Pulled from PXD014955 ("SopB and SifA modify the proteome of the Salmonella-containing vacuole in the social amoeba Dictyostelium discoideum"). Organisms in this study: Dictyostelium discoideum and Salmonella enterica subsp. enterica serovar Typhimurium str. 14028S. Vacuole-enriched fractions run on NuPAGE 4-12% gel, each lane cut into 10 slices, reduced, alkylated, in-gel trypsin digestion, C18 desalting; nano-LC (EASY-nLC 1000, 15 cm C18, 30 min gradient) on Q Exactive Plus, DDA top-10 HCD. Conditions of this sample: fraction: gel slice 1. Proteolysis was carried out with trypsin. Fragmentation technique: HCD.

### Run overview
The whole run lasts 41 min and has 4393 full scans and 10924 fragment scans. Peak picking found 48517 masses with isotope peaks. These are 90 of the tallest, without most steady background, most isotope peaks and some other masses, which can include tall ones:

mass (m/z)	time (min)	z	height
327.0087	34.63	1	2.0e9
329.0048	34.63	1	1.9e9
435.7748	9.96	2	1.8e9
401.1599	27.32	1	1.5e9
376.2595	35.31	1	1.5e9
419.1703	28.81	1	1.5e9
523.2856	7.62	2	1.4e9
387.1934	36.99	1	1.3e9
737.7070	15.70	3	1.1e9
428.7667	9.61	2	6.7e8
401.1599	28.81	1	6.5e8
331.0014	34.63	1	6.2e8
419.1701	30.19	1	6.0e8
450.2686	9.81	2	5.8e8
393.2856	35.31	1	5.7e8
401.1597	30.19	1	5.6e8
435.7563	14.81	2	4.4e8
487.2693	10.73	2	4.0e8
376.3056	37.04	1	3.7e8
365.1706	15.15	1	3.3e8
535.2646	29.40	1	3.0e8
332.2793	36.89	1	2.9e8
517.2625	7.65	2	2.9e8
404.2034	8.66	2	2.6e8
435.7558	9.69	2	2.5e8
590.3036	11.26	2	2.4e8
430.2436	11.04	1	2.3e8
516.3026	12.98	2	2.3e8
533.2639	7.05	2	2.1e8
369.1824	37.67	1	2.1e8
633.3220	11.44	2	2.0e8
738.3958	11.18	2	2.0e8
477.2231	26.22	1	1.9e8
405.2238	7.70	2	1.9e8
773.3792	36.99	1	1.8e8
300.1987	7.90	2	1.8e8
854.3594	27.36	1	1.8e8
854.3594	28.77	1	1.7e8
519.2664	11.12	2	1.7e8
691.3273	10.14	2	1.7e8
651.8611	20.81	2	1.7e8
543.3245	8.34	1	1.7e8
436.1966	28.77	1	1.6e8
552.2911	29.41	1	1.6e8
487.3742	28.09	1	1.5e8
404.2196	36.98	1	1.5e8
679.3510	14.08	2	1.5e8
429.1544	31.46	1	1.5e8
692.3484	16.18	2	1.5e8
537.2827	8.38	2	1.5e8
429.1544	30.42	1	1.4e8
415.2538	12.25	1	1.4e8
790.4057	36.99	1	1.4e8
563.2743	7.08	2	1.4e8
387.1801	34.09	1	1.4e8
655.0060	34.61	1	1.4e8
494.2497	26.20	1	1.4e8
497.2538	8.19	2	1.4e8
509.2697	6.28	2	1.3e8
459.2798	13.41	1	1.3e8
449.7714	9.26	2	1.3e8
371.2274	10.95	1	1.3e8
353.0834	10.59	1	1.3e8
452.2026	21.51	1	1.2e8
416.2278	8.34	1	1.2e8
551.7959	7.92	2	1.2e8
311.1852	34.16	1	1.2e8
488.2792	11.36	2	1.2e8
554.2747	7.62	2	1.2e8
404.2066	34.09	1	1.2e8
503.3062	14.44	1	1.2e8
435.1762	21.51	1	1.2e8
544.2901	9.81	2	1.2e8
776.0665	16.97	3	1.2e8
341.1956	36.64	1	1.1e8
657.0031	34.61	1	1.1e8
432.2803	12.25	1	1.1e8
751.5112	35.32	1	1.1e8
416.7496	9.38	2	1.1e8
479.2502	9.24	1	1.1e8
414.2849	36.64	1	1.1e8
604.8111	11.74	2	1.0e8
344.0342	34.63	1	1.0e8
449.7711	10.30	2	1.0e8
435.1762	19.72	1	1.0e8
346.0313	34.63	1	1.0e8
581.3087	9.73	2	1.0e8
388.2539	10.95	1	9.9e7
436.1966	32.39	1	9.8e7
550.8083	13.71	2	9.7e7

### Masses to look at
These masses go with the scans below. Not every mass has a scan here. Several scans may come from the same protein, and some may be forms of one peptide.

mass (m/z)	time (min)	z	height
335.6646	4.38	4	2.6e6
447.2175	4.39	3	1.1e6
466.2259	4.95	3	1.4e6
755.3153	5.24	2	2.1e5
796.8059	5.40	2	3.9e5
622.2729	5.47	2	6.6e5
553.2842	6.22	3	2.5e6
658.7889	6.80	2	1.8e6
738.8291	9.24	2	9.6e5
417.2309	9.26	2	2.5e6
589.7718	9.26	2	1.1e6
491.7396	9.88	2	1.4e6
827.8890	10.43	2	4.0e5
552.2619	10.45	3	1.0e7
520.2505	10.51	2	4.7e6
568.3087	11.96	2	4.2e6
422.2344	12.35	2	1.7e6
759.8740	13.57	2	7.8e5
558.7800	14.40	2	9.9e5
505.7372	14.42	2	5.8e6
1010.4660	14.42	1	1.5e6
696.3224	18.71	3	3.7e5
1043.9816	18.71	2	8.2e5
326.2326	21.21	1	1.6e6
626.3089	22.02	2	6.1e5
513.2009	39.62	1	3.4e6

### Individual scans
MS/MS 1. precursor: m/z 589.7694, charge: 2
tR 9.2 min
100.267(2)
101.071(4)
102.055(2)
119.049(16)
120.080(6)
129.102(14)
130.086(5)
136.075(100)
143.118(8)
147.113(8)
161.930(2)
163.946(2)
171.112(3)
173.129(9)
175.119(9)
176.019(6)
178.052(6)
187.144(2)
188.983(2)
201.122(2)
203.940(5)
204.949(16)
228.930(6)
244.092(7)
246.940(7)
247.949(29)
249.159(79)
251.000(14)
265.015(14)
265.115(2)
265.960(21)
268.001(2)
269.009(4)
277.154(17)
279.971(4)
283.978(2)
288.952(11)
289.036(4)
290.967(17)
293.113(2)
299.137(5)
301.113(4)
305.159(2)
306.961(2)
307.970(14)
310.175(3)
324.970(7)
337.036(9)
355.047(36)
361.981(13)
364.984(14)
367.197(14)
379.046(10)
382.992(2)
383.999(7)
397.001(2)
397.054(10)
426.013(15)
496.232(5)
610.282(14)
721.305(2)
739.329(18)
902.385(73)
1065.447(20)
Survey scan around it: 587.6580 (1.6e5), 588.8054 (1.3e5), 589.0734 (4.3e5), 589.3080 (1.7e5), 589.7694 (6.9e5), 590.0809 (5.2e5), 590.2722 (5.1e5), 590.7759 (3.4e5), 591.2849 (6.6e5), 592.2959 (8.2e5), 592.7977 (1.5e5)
Fragment assignments: 147.113 -> y1 +K, 310.175 -> y2 +Y, 367.197 -> y3 +G, 610.282 -> y5 +NE, 739.329 -> y6 +E, 902.385 -> y7 +Y, 1065.447 -> y8 +Y, 277.154 -> b2 +LY, 129.102 -> y1-18, 130.086 -> y1-17, 249.159 -> a2, 244.092 -> internal EN, 265.115 -> internal YE-28, 293.113 -> internal YE, 301.113 -> internal NEG, 102.055 -> Imm-E, 136.075 -> Imm-Y
Interpretation: LYYENEGYK
Match confidence: 99%
Protein: Small aggregate formation protein (smlA, P54661)

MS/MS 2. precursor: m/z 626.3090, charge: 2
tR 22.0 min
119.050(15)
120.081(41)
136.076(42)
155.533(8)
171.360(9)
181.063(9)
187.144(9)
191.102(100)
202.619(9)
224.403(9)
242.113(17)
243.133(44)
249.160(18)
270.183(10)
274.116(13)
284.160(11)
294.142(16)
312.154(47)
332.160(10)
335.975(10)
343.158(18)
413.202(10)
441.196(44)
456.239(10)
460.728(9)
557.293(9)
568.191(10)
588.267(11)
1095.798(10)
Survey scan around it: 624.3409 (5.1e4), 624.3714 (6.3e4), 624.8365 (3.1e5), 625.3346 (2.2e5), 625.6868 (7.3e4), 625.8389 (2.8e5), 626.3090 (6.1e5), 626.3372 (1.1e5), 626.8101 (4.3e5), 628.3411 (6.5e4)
Fragment assignments: 191.102 -> y2 +TA, 312.154 -> b3 +(pyro)-QSI, 441.196 -> b4 +E, 588.267 -> b5 +F, 181.063 -> b2-18, 294.142 -> b3-18, 284.160 -> a3, 413.202 -> a4, 243.133 -> internal IE, 120.081 -> Imm-F
Interpretation: (pyro)-QSIEFTTGTITA
Match confidence: 85%
Protein: Probable phosphatidate cytidylyltransferase (cdsA, Q55D90)

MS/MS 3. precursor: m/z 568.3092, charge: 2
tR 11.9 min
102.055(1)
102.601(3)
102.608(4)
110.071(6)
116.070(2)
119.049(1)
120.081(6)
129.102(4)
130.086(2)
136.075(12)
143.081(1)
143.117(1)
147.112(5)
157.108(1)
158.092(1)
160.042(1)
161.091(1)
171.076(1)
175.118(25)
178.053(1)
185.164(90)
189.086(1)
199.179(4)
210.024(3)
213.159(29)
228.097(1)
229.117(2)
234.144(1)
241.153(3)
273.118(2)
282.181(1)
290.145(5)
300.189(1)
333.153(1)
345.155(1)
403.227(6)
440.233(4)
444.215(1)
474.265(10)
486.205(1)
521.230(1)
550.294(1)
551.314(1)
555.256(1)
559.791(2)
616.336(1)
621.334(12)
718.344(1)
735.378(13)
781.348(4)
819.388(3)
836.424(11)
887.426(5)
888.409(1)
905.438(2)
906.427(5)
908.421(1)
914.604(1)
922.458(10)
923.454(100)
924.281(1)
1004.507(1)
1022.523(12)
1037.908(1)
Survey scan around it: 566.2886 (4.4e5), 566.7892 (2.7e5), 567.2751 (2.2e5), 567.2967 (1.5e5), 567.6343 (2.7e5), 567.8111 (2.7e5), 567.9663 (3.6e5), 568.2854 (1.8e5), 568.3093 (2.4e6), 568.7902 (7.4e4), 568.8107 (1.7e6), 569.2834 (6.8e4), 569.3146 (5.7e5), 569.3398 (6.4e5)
Fragment assignments: 175.118 -> y1 +R, 290.145 -> y2 +D, 403.227 -> y3 +I, 474.265 -> y4 +A, 621.334 -> y5 +F, 735.378 -> y6 +N, 836.424 -> y7 +T, 923.454 -> y8 +S, 1022.523 -> y9 +V, 213.159 -> b2 +IV, 300.189 -> b3 +S, 157.108 -> y1-18, 158.092 -> y1-17, 273.118 -> y2-17, 718.344 -> y6-17, 905.438 -> y8-18, 906.427 -> y8-17, 1004.507 -> y9-18, 282.181 -> b3-18, 185.164 -> a2, 559.791 -> precursor-17^2+, 161.091 -> internal ST-28, 171.076 -> internal ST-18, 189.086 -> internal ST, 229.117 -> internal ID, 333.153 -> internal NFA, 120.081 -> Imm-F
Interpretation: IVSTNFAIDR
Match confidence: 99%
Protein: Small aggregate formation protein (smlA, P54661)

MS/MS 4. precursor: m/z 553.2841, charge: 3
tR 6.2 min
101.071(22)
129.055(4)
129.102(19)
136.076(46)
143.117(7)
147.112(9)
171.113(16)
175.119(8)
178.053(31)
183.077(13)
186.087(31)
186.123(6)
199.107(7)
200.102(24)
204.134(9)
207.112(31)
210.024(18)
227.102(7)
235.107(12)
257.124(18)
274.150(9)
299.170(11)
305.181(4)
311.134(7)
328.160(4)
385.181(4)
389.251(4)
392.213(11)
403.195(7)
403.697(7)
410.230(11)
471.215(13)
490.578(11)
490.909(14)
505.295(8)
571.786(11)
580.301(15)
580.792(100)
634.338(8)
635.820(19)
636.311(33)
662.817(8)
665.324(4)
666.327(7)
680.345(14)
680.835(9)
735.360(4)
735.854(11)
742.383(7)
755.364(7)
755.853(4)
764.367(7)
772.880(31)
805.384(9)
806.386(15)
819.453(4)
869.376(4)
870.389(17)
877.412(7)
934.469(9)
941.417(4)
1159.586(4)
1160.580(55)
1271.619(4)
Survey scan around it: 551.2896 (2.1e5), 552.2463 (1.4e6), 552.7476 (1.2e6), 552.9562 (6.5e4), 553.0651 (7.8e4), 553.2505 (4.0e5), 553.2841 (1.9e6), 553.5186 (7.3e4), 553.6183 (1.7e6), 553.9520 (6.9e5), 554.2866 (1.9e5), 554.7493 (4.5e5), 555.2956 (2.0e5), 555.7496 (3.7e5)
Fragment assignments: 147.112 -> y1 +K, 204.134 -> y2 +G, 305.181 -> y3 +T, 392.213 -> y4 +S, 505.295 -> y5 +I, 634.338 -> y6 +Q(deam), 819.453 -> y8 +GK, 410.230 -> y8^2+, 1160.580 -> y11 +PED, 580.792 -> y11^2+, 680.345 -> y13^2+ +AQ, 772.880 -> y15^2+ +GQ, 171.113 -> b2 +IG, 299.170 -> b3 +Q, 129.102 -> y1-18, 186.123 -> y2-18, 571.786 -> y11-18^2+, 1271.619 -> y12-17, 635.820 -> y12-18^2+, 636.311 -> y12-17^2+, 735.360 -> y14-18^2+, 735.854 -> y14-17^2+, 764.367 -> y15-17^2+, 143.117 -> a2, 186.087 -> internal GQ, 199.107 -> internal PE-28, 200.102 -> internal QA, 227.102 -> internal PE, 257.124 -> internal GQA, 328.160 -> internal QAQ, 385.181 -> internal GQAQ, 101.071 -> Imm-Q
Interpretation: IGQAQPEDGKQ(deam)ISTGK
Match confidence: 99%
Protein: Large ribosomal subunit protein uL3 (rpl3, P34113)

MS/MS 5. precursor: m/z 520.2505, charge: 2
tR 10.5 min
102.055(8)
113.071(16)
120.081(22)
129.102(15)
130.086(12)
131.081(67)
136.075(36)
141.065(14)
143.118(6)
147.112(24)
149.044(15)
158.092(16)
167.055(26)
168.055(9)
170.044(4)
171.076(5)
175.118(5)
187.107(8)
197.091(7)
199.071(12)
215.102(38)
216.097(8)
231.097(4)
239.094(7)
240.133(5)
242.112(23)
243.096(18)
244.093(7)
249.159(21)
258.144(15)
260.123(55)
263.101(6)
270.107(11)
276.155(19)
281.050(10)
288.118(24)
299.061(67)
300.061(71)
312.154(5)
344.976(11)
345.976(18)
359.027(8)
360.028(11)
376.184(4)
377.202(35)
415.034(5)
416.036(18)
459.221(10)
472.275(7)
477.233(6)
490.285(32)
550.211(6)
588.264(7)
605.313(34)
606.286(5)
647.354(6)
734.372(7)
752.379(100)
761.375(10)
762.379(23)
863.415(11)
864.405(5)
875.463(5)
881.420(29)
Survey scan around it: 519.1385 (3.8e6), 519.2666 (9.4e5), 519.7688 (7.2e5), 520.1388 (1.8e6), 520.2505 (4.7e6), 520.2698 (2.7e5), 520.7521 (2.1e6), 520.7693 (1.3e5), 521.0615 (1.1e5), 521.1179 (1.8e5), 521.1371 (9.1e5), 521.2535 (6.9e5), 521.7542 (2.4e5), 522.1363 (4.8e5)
Fragment assignments: 147.112 -> y1 +K, 276.155 -> y2 +E, 377.202 -> y3 +T, 490.285 -> y4 +L, 605.313 -> y5 +D, 752.379 -> y6 +F, 881.420 -> y7 +E, 288.118 -> b2 +(cam)-TE, 550.211 -> b4 +FD, 129.102 -> y1-18, 130.086 -> y1-17, 258.144 -> y2-18, 472.275 -> y4-18, 734.372 -> y6-18, 863.415 -> y7-18, 270.107 -> b2-18, 131.081 -> a1, 260.123 -> a2, 231.097 -> internal TE, 263.101 -> internal FD, 376.184 -> internal FDL, 477.233 -> internal FDLT, 102.055 -> Imm-E, 120.081 -> Imm-F
Interpretation: (cam)-TEFDLTEK
Match confidence: 85%
Protein: Large ribosomal subunit protein uL3 (rpl3, P34113)

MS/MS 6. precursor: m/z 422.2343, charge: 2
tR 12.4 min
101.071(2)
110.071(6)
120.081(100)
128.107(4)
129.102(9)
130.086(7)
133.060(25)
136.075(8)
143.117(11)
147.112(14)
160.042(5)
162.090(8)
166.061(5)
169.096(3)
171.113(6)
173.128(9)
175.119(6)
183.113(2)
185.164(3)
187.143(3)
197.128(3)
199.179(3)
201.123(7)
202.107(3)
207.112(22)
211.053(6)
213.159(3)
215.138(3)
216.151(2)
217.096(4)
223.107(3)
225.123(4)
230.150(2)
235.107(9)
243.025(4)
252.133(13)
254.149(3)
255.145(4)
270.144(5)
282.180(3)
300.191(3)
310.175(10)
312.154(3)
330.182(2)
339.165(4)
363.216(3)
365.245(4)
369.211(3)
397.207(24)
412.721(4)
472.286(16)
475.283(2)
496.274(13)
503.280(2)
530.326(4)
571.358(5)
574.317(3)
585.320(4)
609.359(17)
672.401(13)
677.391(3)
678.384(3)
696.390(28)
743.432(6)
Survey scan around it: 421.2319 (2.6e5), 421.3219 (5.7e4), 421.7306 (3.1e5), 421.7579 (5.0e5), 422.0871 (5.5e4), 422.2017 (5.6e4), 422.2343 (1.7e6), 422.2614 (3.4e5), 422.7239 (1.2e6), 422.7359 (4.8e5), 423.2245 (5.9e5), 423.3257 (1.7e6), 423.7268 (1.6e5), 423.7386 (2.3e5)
Fragment assignments: 147.112 -> y1 +K, 310.175 -> y2 +Y, 397.207 -> y3 +S, 496.274 -> y4 +V, 609.359 -> y5 +L, 696.390 -> y6 +S, 235.107 -> b2 +FS, 129.102 -> y1-18, 130.086 -> y1-17, 678.384 -> y6-18, 217.096 -> b2-18, 330.182 -> b3-18, 207.112 -> a2, 173.128 -> internal SL-28, 183.113 -> internal SL-18, 185.164 -> internal LV-28, 201.123 -> internal SL, 213.159 -> internal LV, 282.180 -> internal SLV-18, 300.191 -> internal SLV, 120.081 -> Imm-F, 136.075 -> Imm-Y
Interpretation: FSLVSYK
Match confidence: 99%
Protein: Small aggregate formation protein (smlA, P54661)

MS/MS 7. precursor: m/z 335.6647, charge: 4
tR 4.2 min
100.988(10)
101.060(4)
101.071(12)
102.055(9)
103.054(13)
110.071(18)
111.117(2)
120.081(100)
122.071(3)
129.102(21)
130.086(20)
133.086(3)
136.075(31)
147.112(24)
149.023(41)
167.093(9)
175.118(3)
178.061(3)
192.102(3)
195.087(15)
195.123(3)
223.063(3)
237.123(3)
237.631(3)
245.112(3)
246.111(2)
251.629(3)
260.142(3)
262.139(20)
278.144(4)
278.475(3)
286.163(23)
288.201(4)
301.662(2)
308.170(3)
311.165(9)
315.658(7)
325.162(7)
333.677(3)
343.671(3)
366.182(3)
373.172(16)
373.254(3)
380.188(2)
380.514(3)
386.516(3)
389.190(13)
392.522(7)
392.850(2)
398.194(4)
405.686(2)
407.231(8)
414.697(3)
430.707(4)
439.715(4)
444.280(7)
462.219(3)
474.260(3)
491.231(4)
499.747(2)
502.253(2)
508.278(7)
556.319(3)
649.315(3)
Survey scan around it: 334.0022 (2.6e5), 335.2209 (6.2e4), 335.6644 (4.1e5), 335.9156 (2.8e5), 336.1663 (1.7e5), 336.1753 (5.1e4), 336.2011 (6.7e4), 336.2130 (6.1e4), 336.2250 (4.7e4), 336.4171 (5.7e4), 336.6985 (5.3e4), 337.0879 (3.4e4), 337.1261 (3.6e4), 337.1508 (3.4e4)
Fragment assignments: 147.112 -> y1 +K, 262.139 -> y2 +D, 462.219 -> y4 +AE, 414.697 -> y7^2+ +HQT, 499.747 -> y9^2+ +GL, 398.194 -> y11^3+ +GH, 649.315 -> b6, 325.162 -> b6^2+, 389.190 -> b7^2+ +Q, 439.715 -> b8^2+ +T, 129.102 -> y1-18, 130.086 -> y1-17, 245.112 -> y2-17, 373.172 -> y3-18, 405.686 -> y7-18^2+, 491.231 -> y9-17^2+, 380.188 -> b7-18^2+, 430.707 -> b8-18^2+, 167.093 -> internal GH-28, 195.087 -> internal GH, 308.170 -> internal HGL, 101.071 -> Imm-Q, 102.055 -> Imm-E, 110.071 -> Imm-H, 120.081 -> Imm-F
Interpretation: FGHGLHQTAEDK
Match confidence: 99%
Protein: Large ribosomal subunit protein uL3 (rpl3, P34113)

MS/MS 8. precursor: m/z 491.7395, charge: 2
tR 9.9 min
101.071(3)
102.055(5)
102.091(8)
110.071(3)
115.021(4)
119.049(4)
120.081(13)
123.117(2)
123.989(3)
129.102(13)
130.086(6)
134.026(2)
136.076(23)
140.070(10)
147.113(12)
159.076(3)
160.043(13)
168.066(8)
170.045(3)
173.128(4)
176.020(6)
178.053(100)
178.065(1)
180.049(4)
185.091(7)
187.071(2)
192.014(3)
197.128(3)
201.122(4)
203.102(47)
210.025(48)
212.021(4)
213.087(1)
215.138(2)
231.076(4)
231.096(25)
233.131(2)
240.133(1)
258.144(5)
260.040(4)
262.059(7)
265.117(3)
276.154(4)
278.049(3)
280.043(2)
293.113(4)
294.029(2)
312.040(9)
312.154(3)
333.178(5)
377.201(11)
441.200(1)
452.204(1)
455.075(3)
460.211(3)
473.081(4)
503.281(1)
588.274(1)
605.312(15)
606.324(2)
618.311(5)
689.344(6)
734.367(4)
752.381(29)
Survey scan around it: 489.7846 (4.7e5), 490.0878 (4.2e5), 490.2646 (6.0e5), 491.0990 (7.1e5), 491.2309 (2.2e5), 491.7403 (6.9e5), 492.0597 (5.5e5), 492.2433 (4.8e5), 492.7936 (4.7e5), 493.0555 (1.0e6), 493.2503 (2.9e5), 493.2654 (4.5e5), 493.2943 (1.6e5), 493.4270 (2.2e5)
Against scan 5, this peptide measures about 57.02 Da lighter. Shared peaks include that scan's y1, y2, y3, y5 and y6. Shifted by that mass: that scan's b2 to 231.096.
Fragment assignments: 147.113 -> y1 +K, 276.154 -> y2 +E, 377.201 -> y3 +T, 605.312 -> y5 +DL, 752.381 -> y6 +F, 231.096 -> b2 +TE, 129.102 -> y1-18, 130.086 -> y1-17, 258.144 -> y2-18, 734.367 -> y6-18, 213.087 -> b2-18, 203.102 -> a2, 102.055 -> Imm-E, 120.081 -> Imm-F
Interpretation: TEFDLTEK
Match confidence: 99%
Protein: Large ribosomal subunit protein uL3 (rpl3, P34113)

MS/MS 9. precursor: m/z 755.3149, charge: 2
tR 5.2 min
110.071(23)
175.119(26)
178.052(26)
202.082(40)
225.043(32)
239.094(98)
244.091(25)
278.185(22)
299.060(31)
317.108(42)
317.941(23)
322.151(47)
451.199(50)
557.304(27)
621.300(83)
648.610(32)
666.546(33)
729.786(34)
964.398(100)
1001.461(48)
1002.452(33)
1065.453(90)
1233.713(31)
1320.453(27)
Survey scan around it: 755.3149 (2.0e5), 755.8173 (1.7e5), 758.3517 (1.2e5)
Fragment assignments: 175.119 -> y1 +R, 322.151 -> y2 +M(ox), 451.199 -> y3 +E, 621.300 -> y5 +GI, 964.398 -> y8 +NND, 1065.453 -> y9 +T, 202.082 -> b2 +SN, 317.108 -> b3 +D, 557.304 -> y5-64, 1001.461 -> y9-64, 244.091 -> internal DQ
Interpretation: SNDQTNNDGIEM(ox)R
Match confidence: 99%
Protein: Threonine/serine exporter-like N-terminal domain-containing protein (DDB_G0284135, Q54Q20)

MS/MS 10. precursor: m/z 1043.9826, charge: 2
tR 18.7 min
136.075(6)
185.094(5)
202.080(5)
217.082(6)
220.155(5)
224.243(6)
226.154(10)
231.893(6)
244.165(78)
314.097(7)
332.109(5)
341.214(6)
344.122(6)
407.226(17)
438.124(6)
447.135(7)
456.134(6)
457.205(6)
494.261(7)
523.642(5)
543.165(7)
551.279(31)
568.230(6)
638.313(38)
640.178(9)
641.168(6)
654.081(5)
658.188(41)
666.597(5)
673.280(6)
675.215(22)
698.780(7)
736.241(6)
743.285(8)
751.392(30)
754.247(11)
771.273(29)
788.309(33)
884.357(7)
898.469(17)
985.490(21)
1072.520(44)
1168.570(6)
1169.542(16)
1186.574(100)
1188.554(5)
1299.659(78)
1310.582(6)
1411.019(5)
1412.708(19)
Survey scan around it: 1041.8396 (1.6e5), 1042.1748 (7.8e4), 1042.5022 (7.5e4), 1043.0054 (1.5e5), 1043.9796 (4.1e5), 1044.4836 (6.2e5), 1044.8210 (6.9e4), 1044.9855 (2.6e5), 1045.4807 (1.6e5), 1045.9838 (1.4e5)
Fragment assignments: 244.165 -> y2 +PK, 407.226 -> y3 +Y, 494.261 -> y4 +S, 551.279 -> y5 +G, 638.313 -> y6 +S, 751.392 -> y7 +L, 898.469 -> y8 +F, 985.490 -> y9 +S, 1072.520 -> y10 +S, 1186.574 -> y11 +N, 1299.659 -> y12 +I, 332.109 -> b3 +DSE, 447.135 -> b4 +D, 675.215 -> b6 +NN, 788.309 -> b7 +L, 226.154 -> y2-18, 1168.570 -> y11-18, 1169.542 -> y11-17, 314.097 -> b3-18, 543.165 -> b5-18, 658.188 -> b6-17, 771.273 -> b7-17, 884.357 -> b8-17, 202.080 -> internal NS, 217.082 -> internal SE, 344.122 -> internal DNN, 457.205 -> internal DNNL, 136.075 -> Imm-Y
Interpretation: DSEDNNLINSSFLSGSYPK
Match confidence: 99%
Protein: Protein P80 (p80, Q7YXD4)

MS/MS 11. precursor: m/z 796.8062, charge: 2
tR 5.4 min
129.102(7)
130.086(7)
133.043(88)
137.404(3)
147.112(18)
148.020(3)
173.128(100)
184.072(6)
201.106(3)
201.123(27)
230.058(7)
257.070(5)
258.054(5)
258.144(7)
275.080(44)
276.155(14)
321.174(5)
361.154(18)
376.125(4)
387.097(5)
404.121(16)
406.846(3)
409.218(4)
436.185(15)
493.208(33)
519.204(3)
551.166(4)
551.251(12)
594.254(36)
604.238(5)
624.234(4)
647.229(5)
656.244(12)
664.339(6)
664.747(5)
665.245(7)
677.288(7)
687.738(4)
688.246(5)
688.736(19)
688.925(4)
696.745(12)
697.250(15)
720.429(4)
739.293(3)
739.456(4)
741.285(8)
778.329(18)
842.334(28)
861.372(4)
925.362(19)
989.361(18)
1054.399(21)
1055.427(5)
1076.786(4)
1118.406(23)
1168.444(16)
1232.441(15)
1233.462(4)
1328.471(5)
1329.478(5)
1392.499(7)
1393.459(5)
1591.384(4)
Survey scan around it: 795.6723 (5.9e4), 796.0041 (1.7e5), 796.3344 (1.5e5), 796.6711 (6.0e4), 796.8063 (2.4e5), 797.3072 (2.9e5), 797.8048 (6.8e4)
Fragment assignments: 147.112 -> y1 +K, 276.155 -> y2 +E, 436.185 -> y3 +C(cam), 493.208 -> y4 +G, 594.254 -> y5 +T, 741.285 -> y6 +M(ox), 842.334 -> y7 +T, 989.361 -> y8 +M(ox), 1118.406 -> y9 +E, 1232.441 -> y10 +N, 1392.499 -> y11 +C(cam), 696.745 -> y11^2+, 201.123 -> b2 +SI, 361.154 -> b3 +C(cam), 604.238 -> b5 +NE, 129.102 -> y1-18, 130.086 -> y1-17, 258.144 -> y2-18, 677.288 -> y6-64, 664.747 -> y11-64^2+, 687.738 -> y11-18^2+, 173.128 -> a2, 275.080 -> internal C(cam)N, 404.121 -> internal C(cam)NE, 133.043 -> Imm-C(cam), 665.245 -> y11-64^2+ iso1, 697.250 -> y11^2+ iso1
Interpretation: SIC(cam)NEM(ox)TM(ox)TGC(cam)EK
Match confidence: 99%
Protein: Protein P80 (p80, Q7YXD4)

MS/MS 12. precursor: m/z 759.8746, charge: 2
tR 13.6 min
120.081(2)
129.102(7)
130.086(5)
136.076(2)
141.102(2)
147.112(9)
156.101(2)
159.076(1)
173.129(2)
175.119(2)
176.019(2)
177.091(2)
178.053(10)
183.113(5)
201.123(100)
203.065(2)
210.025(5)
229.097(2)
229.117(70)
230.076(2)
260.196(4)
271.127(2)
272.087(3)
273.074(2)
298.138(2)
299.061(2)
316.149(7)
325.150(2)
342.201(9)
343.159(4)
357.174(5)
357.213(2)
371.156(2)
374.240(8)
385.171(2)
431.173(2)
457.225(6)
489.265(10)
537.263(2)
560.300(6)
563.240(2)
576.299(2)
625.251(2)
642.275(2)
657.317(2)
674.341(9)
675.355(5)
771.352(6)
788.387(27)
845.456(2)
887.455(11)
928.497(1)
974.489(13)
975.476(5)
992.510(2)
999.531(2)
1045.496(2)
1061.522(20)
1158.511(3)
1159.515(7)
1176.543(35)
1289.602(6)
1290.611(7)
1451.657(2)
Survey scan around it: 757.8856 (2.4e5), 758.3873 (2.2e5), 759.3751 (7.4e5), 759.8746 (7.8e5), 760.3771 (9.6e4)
Fragment assignments: 147.112 -> y1 +K, 260.196 -> y2 +L, 374.240 -> y3 +N, 489.265 -> y4 +D, 560.300 -> y5 +A, 674.341 -> y6 +N, 788.387 -> y7 +N, 887.455 -> y8 +V, 974.489 -> y9 +S, 1061.522 -> y10 +S, 1176.543 -> y11 +D, 229.117 -> b2 +DI, 342.201 -> b3 +I, 457.225 -> b4 +D, 129.102 -> y1-18, 130.086 -> y1-17, 357.213 -> y3-17, 657.317 -> y6-17, 1159.515 -> y11-17, 201.123 -> a2, 203.065 -> internal DS, 230.076 -> internal DN, 298.138 -> internal IDS-18, 316.149 -> internal IDS, 343.159 -> internal DNL
Interpretation: DIIDSSVNNADNLK isolated at M+1
Match confidence: 99%
Protein: Probable phosphatidate cytidylyltransferase (cdsA, Q55D90)

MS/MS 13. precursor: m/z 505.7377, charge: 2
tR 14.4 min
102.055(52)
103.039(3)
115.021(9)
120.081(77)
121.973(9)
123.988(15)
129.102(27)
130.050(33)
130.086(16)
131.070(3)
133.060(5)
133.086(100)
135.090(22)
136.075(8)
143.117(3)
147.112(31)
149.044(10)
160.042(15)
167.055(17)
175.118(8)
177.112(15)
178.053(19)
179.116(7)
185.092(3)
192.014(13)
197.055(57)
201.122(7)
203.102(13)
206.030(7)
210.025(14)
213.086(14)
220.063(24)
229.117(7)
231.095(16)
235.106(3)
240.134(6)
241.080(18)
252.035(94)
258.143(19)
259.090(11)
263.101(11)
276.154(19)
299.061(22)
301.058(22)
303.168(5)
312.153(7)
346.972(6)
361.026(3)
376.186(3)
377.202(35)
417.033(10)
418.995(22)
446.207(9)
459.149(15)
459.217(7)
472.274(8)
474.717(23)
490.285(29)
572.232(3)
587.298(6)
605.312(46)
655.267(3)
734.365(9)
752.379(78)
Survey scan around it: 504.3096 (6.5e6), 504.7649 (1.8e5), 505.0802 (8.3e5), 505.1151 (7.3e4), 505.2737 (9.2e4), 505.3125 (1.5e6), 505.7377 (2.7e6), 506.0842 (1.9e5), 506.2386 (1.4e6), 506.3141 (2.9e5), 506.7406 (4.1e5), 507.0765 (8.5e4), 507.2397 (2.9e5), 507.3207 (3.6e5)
Compared with scan 8, this peptide measures about 28.00 Da heavier. Recurring here: scan 8's y1, y2, y3, y5 and y6. Moved by the same mass: that scan's b2 to 259.090.
Fragment assignments: 147.112 -> y1 +K, 276.154 -> y2 +E, 377.202 -> y3 +T, 490.285 -> y4 +L, 605.312 -> y5 +D, 752.379 -> y6 +F, 130.050 -> b1 +(fo)-T, 259.090 -> b2 +E, 129.102 -> y1-18, 130.086 -> y1-17, 258.143 -> y2-18, 472.274 -> y4-18, 587.298 -> y5-18, 734.365 -> y6-18, 241.080 -> b2-18, 102.055 -> a1, 231.095 -> a2, 201.122 -> internal DL-28, 229.117 -> internal DL, 235.106 -> internal FD-28, 263.101 -> internal FD, 376.186 -> internal FDL, 120.081 -> Imm-F
Interpretation: (fo)-TEFDLTEK
Match confidence: 85%
Protein: Large ribosomal subunit protein uL3 (rpl3, P34113)

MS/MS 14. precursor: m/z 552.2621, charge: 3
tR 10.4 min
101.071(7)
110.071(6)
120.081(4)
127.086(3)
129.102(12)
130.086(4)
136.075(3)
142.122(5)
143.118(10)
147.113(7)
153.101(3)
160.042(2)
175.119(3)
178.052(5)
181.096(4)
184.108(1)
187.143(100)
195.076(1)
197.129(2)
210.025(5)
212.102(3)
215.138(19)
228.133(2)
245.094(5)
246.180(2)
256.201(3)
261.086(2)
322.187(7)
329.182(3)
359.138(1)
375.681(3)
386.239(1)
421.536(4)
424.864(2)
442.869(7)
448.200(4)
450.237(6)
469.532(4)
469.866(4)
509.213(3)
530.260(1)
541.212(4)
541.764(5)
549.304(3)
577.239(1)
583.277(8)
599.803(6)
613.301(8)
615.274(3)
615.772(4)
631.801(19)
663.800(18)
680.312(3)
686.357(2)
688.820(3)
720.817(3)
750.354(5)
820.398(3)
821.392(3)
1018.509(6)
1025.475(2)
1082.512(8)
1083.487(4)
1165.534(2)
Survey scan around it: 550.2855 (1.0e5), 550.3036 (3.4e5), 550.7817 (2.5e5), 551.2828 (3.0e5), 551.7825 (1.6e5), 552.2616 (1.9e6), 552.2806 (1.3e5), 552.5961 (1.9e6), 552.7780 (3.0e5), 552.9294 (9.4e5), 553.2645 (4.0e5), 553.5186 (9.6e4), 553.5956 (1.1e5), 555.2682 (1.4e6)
Fragment assignments: 147.113 -> y1 +K, 246.180 -> y2 +V, 450.237 -> y4 +GM(ox), 613.301 -> y5 +Y, 750.354 -> y6 +H, 375.681 -> y6^2+, 821.392 -> y7 +A, 1025.475 -> y9 +GF, 1082.512 -> y10 +G, 541.764 -> y10^2+, 615.274 -> y11^2+ +M(ox), 663.800 -> y12^2+ +P, 442.869 -> y12^3+, 720.817 -> y13^2+ +N, 215.138 -> b2 +TI, 329.182 -> b3 +N, 129.102 -> y1-18, 130.086 -> y1-17, 386.239 -> y4-64, 549.304 -> y5-64, 686.357 -> y6-64, 1018.509 -> y10-64, 583.277 -> y11-64^2+, 631.801 -> y12-64^2+, 688.820 -> y13-64^2+, 197.129 -> b2-18, 187.143 -> a2, 184.108 -> internal NP-28, 212.102 -> internal NP, 228.133 -> internal IN, 245.094 -> internal PM(ox), 359.138 -> internal NPM(ox), 577.239 -> internal PM(ox)GGFA, 110.071 -> Imm-H, 120.081 -> Imm-F, 136.075 -> Imm-Y, 615.772 -> y11^2+ iso1
Interpretation: TINPM(ox)GGFAHYGM(ox)VK
Match confidence: 99%
Protein: Large ribosomal subunit protein uL3 (rpl3, P34113)

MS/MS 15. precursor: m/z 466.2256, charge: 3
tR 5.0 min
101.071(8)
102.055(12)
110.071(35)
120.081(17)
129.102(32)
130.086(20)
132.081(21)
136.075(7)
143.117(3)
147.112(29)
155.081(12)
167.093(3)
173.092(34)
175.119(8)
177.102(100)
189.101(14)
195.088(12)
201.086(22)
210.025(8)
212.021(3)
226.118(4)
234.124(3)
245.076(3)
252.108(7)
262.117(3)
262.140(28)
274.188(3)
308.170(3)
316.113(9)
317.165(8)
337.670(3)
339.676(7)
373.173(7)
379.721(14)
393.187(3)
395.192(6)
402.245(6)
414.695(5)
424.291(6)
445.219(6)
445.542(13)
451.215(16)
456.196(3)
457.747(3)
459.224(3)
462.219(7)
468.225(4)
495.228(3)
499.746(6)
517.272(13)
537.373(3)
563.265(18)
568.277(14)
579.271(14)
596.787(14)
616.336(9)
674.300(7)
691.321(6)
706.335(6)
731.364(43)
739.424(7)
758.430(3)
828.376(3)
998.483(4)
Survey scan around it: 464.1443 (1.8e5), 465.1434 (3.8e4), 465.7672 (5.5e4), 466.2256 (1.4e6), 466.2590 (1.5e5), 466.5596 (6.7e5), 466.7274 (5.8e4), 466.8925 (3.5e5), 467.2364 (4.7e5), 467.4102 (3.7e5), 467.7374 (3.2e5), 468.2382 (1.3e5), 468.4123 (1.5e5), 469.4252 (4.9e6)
Against scan 7, this peptide measures about 57.03 Da heavier. The peaks in common include that scan's y1, y2, y4, y7^2+ and y9^2+. Shifted by that mass, divided by the ion's charge: that scan's b6 to 706.335, b8^2+ to 468.225.
Fragment assignments: 147.112 -> y1 +K, 262.140 -> y2 +D, 462.219 -> y4 +AE, 563.265 -> y5 +T, 691.321 -> y6 +Q, 828.376 -> y7 +H, 414.695 -> y7^2+, 998.483 -> y9 +GL, 499.746 -> y9^2+, 596.787 -> y11^2+ +GH, 262.117 -> b2 +(cam)-FG, 456.196 -> b4 +HG, 706.335 -> b6 +LH, 468.225 -> b8^2+ +QT, 129.102 -> y1-18, 130.086 -> y1-17, 373.173 -> y3-18, 674.300 -> y6-17, 459.224 -> b8-18^2+, 495.228 -> b9-17^2+, 177.102 -> a1, 234.124 -> a2, 155.081 -> internal TA-18, 167.093 -> internal GH-28, 173.092 -> internal TA, 195.088 -> internal GH, 201.086 -> internal AE, 245.076 -> internal ED, 252.108 -> internal GHG, 308.170 -> internal HGL, 316.113 -> internal AED, 101.071 -> Imm-Q, 102.055 -> Imm-E, 110.071 -> Imm-H, 120.081 -> Imm-F
Interpretation: (cam)-FGHGLHQTAEDK
Match confidence: 85%
Protein: Large ribosomal subunit protein uL3 (rpl3, P34113)

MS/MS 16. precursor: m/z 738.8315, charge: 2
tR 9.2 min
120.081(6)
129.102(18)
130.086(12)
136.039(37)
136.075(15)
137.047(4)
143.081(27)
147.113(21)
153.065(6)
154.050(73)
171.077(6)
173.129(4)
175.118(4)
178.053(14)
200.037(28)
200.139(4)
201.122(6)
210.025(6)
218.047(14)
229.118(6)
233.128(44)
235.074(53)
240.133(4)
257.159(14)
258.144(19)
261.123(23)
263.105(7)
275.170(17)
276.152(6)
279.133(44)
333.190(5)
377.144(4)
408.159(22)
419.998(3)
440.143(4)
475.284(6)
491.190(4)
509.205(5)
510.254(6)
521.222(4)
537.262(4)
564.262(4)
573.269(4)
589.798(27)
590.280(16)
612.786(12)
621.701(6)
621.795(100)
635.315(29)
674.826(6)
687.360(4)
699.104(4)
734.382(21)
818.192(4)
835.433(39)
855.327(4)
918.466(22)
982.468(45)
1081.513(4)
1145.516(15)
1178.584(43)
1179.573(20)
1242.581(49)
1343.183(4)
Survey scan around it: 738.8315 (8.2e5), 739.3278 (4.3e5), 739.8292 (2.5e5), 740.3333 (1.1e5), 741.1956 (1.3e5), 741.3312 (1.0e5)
Fragment assignments: 147.113 -> y1 +K, 275.170 -> y2 +Q, 475.284 -> y4 +SI, 635.315 -> y5 +C(cam), 734.382 -> y6 +V, 835.433 -> y7 +T, 982.468 -> y8 +M(ox), 1145.516 -> y9 +Y, 573.269 -> y9^2+, 1242.581 -> y10 +P, 621.795 -> y10^2+, 235.074 -> b2 +SM(ox), 129.102 -> y1-18, 130.086 -> y1-17, 257.159 -> y2-18, 258.144 -> y2-17, 918.466 -> y8-64, 564.262 -> y9-18^2+, 1178.584 -> y10-64, 589.798 -> y10-64^2+, 612.786 -> y10-18^2+, 171.077 -> b2-64, 173.129 -> internal TV-28, 201.122 -> internal TV, 233.128 -> internal PY-28, 261.123 -> internal PY, 408.159 -> internal M(ox)PY, 509.205 -> internal PYM(ox)T, 136.075 -> Imm-Y
Interpretation: SM(ox)PYM(ox)TVC(cam)SIQK
Match confidence: 99%
Protein: Protein P80 (p80, Q7YXD4)

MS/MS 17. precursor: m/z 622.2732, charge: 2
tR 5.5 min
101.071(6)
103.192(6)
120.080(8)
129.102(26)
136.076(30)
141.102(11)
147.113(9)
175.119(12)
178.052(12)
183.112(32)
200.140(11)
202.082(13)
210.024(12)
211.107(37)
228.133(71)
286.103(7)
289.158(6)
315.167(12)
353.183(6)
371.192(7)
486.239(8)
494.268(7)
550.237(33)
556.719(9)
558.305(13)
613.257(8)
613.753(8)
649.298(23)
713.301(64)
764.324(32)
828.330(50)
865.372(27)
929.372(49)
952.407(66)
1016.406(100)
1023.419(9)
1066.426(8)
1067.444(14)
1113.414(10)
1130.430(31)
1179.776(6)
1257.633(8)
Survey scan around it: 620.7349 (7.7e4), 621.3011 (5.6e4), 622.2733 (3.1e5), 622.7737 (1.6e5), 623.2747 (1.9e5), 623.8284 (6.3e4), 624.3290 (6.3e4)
Fragment assignments: 175.119 -> y1 +R, 289.158 -> y2 +N, 550.237 -> y4 +NM(ox), 713.301 -> y5 +Y, 828.330 -> y6 +D, 929.372 -> y7 +T, 1016.406 -> y8 +S, 228.133 -> b2 +IN, 315.167 -> b3 +S, 486.239 -> y4-64, 649.298 -> y5-64, 764.324 -> y6-64, 865.372 -> y7-64, 952.407 -> y8-64, 1113.414 -> y9-17, 556.719 -> y9-18^2+, 211.107 -> b2-17, 200.140 -> a2, 613.257 -> precursor-18^2+, 613.753 -> precursor-17^2+, 202.082 -> internal NS, 136.076 -> Imm-Y
Interpretation: INSTDYNM(ox)NR
Match confidence: 99%
Protein: Threonine/serine exporter-like N-terminal domain-containing protein (DDB_G0284135, Q54Q20)

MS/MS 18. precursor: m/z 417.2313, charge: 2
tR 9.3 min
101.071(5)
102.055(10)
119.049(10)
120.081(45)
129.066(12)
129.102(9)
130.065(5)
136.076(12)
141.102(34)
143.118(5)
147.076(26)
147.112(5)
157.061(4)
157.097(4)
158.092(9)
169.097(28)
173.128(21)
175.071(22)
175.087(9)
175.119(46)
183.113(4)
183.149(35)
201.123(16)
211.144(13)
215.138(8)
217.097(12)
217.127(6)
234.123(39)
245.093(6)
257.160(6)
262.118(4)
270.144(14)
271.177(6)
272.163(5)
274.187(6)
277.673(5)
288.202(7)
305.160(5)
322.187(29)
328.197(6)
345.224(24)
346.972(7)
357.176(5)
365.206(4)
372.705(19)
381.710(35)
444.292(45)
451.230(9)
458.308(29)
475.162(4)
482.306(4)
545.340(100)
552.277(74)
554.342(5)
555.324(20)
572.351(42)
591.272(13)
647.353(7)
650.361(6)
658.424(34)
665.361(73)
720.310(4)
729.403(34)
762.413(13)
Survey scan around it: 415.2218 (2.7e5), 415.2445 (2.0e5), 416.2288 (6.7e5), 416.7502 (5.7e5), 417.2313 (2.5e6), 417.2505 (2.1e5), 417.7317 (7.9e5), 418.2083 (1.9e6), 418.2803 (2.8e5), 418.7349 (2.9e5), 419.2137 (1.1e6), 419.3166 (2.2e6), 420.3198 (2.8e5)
Fragment assignments: 175.119 -> y1 +R, 322.187 -> y2 +F, 451.230 -> y3 +E, 552.277 -> y4 +T, 665.361 -> y5 +L, 762.413 -> y6 +P, 381.710 -> y6^2+, 169.097 -> b2 +AP, 158.092 -> y1-17, 305.160 -> y2-17, 647.353 -> y5-18, 372.705 -> y6-18^2+, 141.102 -> a2, 102.055 -> Imm-E, 120.081 -> Imm-F
Interpretation: APLTEFR
Match confidence: 99%
Protein: Threonine/serine exporter-like N-terminal domain-containing protein (DDB_G0284135, Q54Q20)

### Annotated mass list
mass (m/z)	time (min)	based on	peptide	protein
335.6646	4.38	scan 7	FGHGLHQTAEDK	rpl3
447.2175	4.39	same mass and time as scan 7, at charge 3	FGHGLHQTAEDK	rpl3
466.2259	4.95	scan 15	(cam)-FGHGLHQTAEDK	rpl3
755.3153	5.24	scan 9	SNDQTNNDGIEM(ox)R	Threonine/serine exporter-like N-terminal domain-containing protein (Q54Q20)
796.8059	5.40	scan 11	SIC(cam)NEM(ox)TM(ox)TGC(cam)EK	p80
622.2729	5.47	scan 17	INSTDYNM(ox)NR	Threonine/serine exporter-like N-terminal domain-containing protein (Q54Q20)
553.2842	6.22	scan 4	IGQAQPEDGKQ(deam)ISTGK	rpl3
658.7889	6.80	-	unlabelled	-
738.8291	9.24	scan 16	SM(ox)PYM(ox)TVC(cam)SIQK	p80
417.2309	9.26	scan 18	APLTEFR	Threonine/serine exporter-like N-terminal domain-containing protein (Q54Q20)
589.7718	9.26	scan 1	LYYENEGYK	smlA
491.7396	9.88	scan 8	TEFDLTEK	rpl3
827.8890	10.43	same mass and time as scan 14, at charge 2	TINPM(ox)GGFAHYGM(ox)VK	rpl3
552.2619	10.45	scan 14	TINPM(ox)GGFAHYGM(ox)VK	rpl3
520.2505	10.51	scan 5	(cam)-TEFDLTEK	rpl3
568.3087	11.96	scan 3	IVSTNFAIDR	smlA
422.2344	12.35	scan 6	FSLVSYK	smlA
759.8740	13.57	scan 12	DIIDSSVNNADNLK isolated at M+1	cdsA
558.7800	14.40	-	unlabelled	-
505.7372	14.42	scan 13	(fo)-TEFDLTEK	rpl3
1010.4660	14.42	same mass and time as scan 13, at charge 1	(fo)-TEFDLTEK	rpl3
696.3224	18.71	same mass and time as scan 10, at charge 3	DSEDNNLINSSFLSGSYPK	p80
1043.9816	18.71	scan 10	DSEDNNLINSSFLSGSYPK	p80
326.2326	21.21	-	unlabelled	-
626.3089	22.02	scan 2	(pyro)-QSIEFTTGTITA	cdsA
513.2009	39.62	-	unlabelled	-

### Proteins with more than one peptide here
- Scans 1, 3 and 6: 3 peptides of Small aggregate formation protein (smlA, P54661). These scans cover residues 42-48, 61-70 and 98-106 of its 283 residues.
- Scans 2 and 12: 2 peptides of Probable phosphatidate cytidylyltransferase (cdsA, Q55D90). These scans cover residues 74-87 and 468-479 of its 479 residues.
- Scans 4, 5, 7, 8, 13, 14 and 15: 4 peptides of Large ribosomal subunit protein uL3 (rpl3, P34113). These scans cover residues 288-326 and 373-384 of its 398 residues.
- Scans 9, 17 and 18: 3 peptides of Threonine/serine exporter-like N-terminal domain-containing protein (DDB_G0284135, Q54Q20). These scans cover residues 10-16, 370-382 and 587-596 of its 920 residues.
- Scans 10, 11 and 16: 3 peptides of Protein P80 (p80, Q7YXD4). These scans cover residues 135-147, 236-247 and 450-468 of its 530 residues.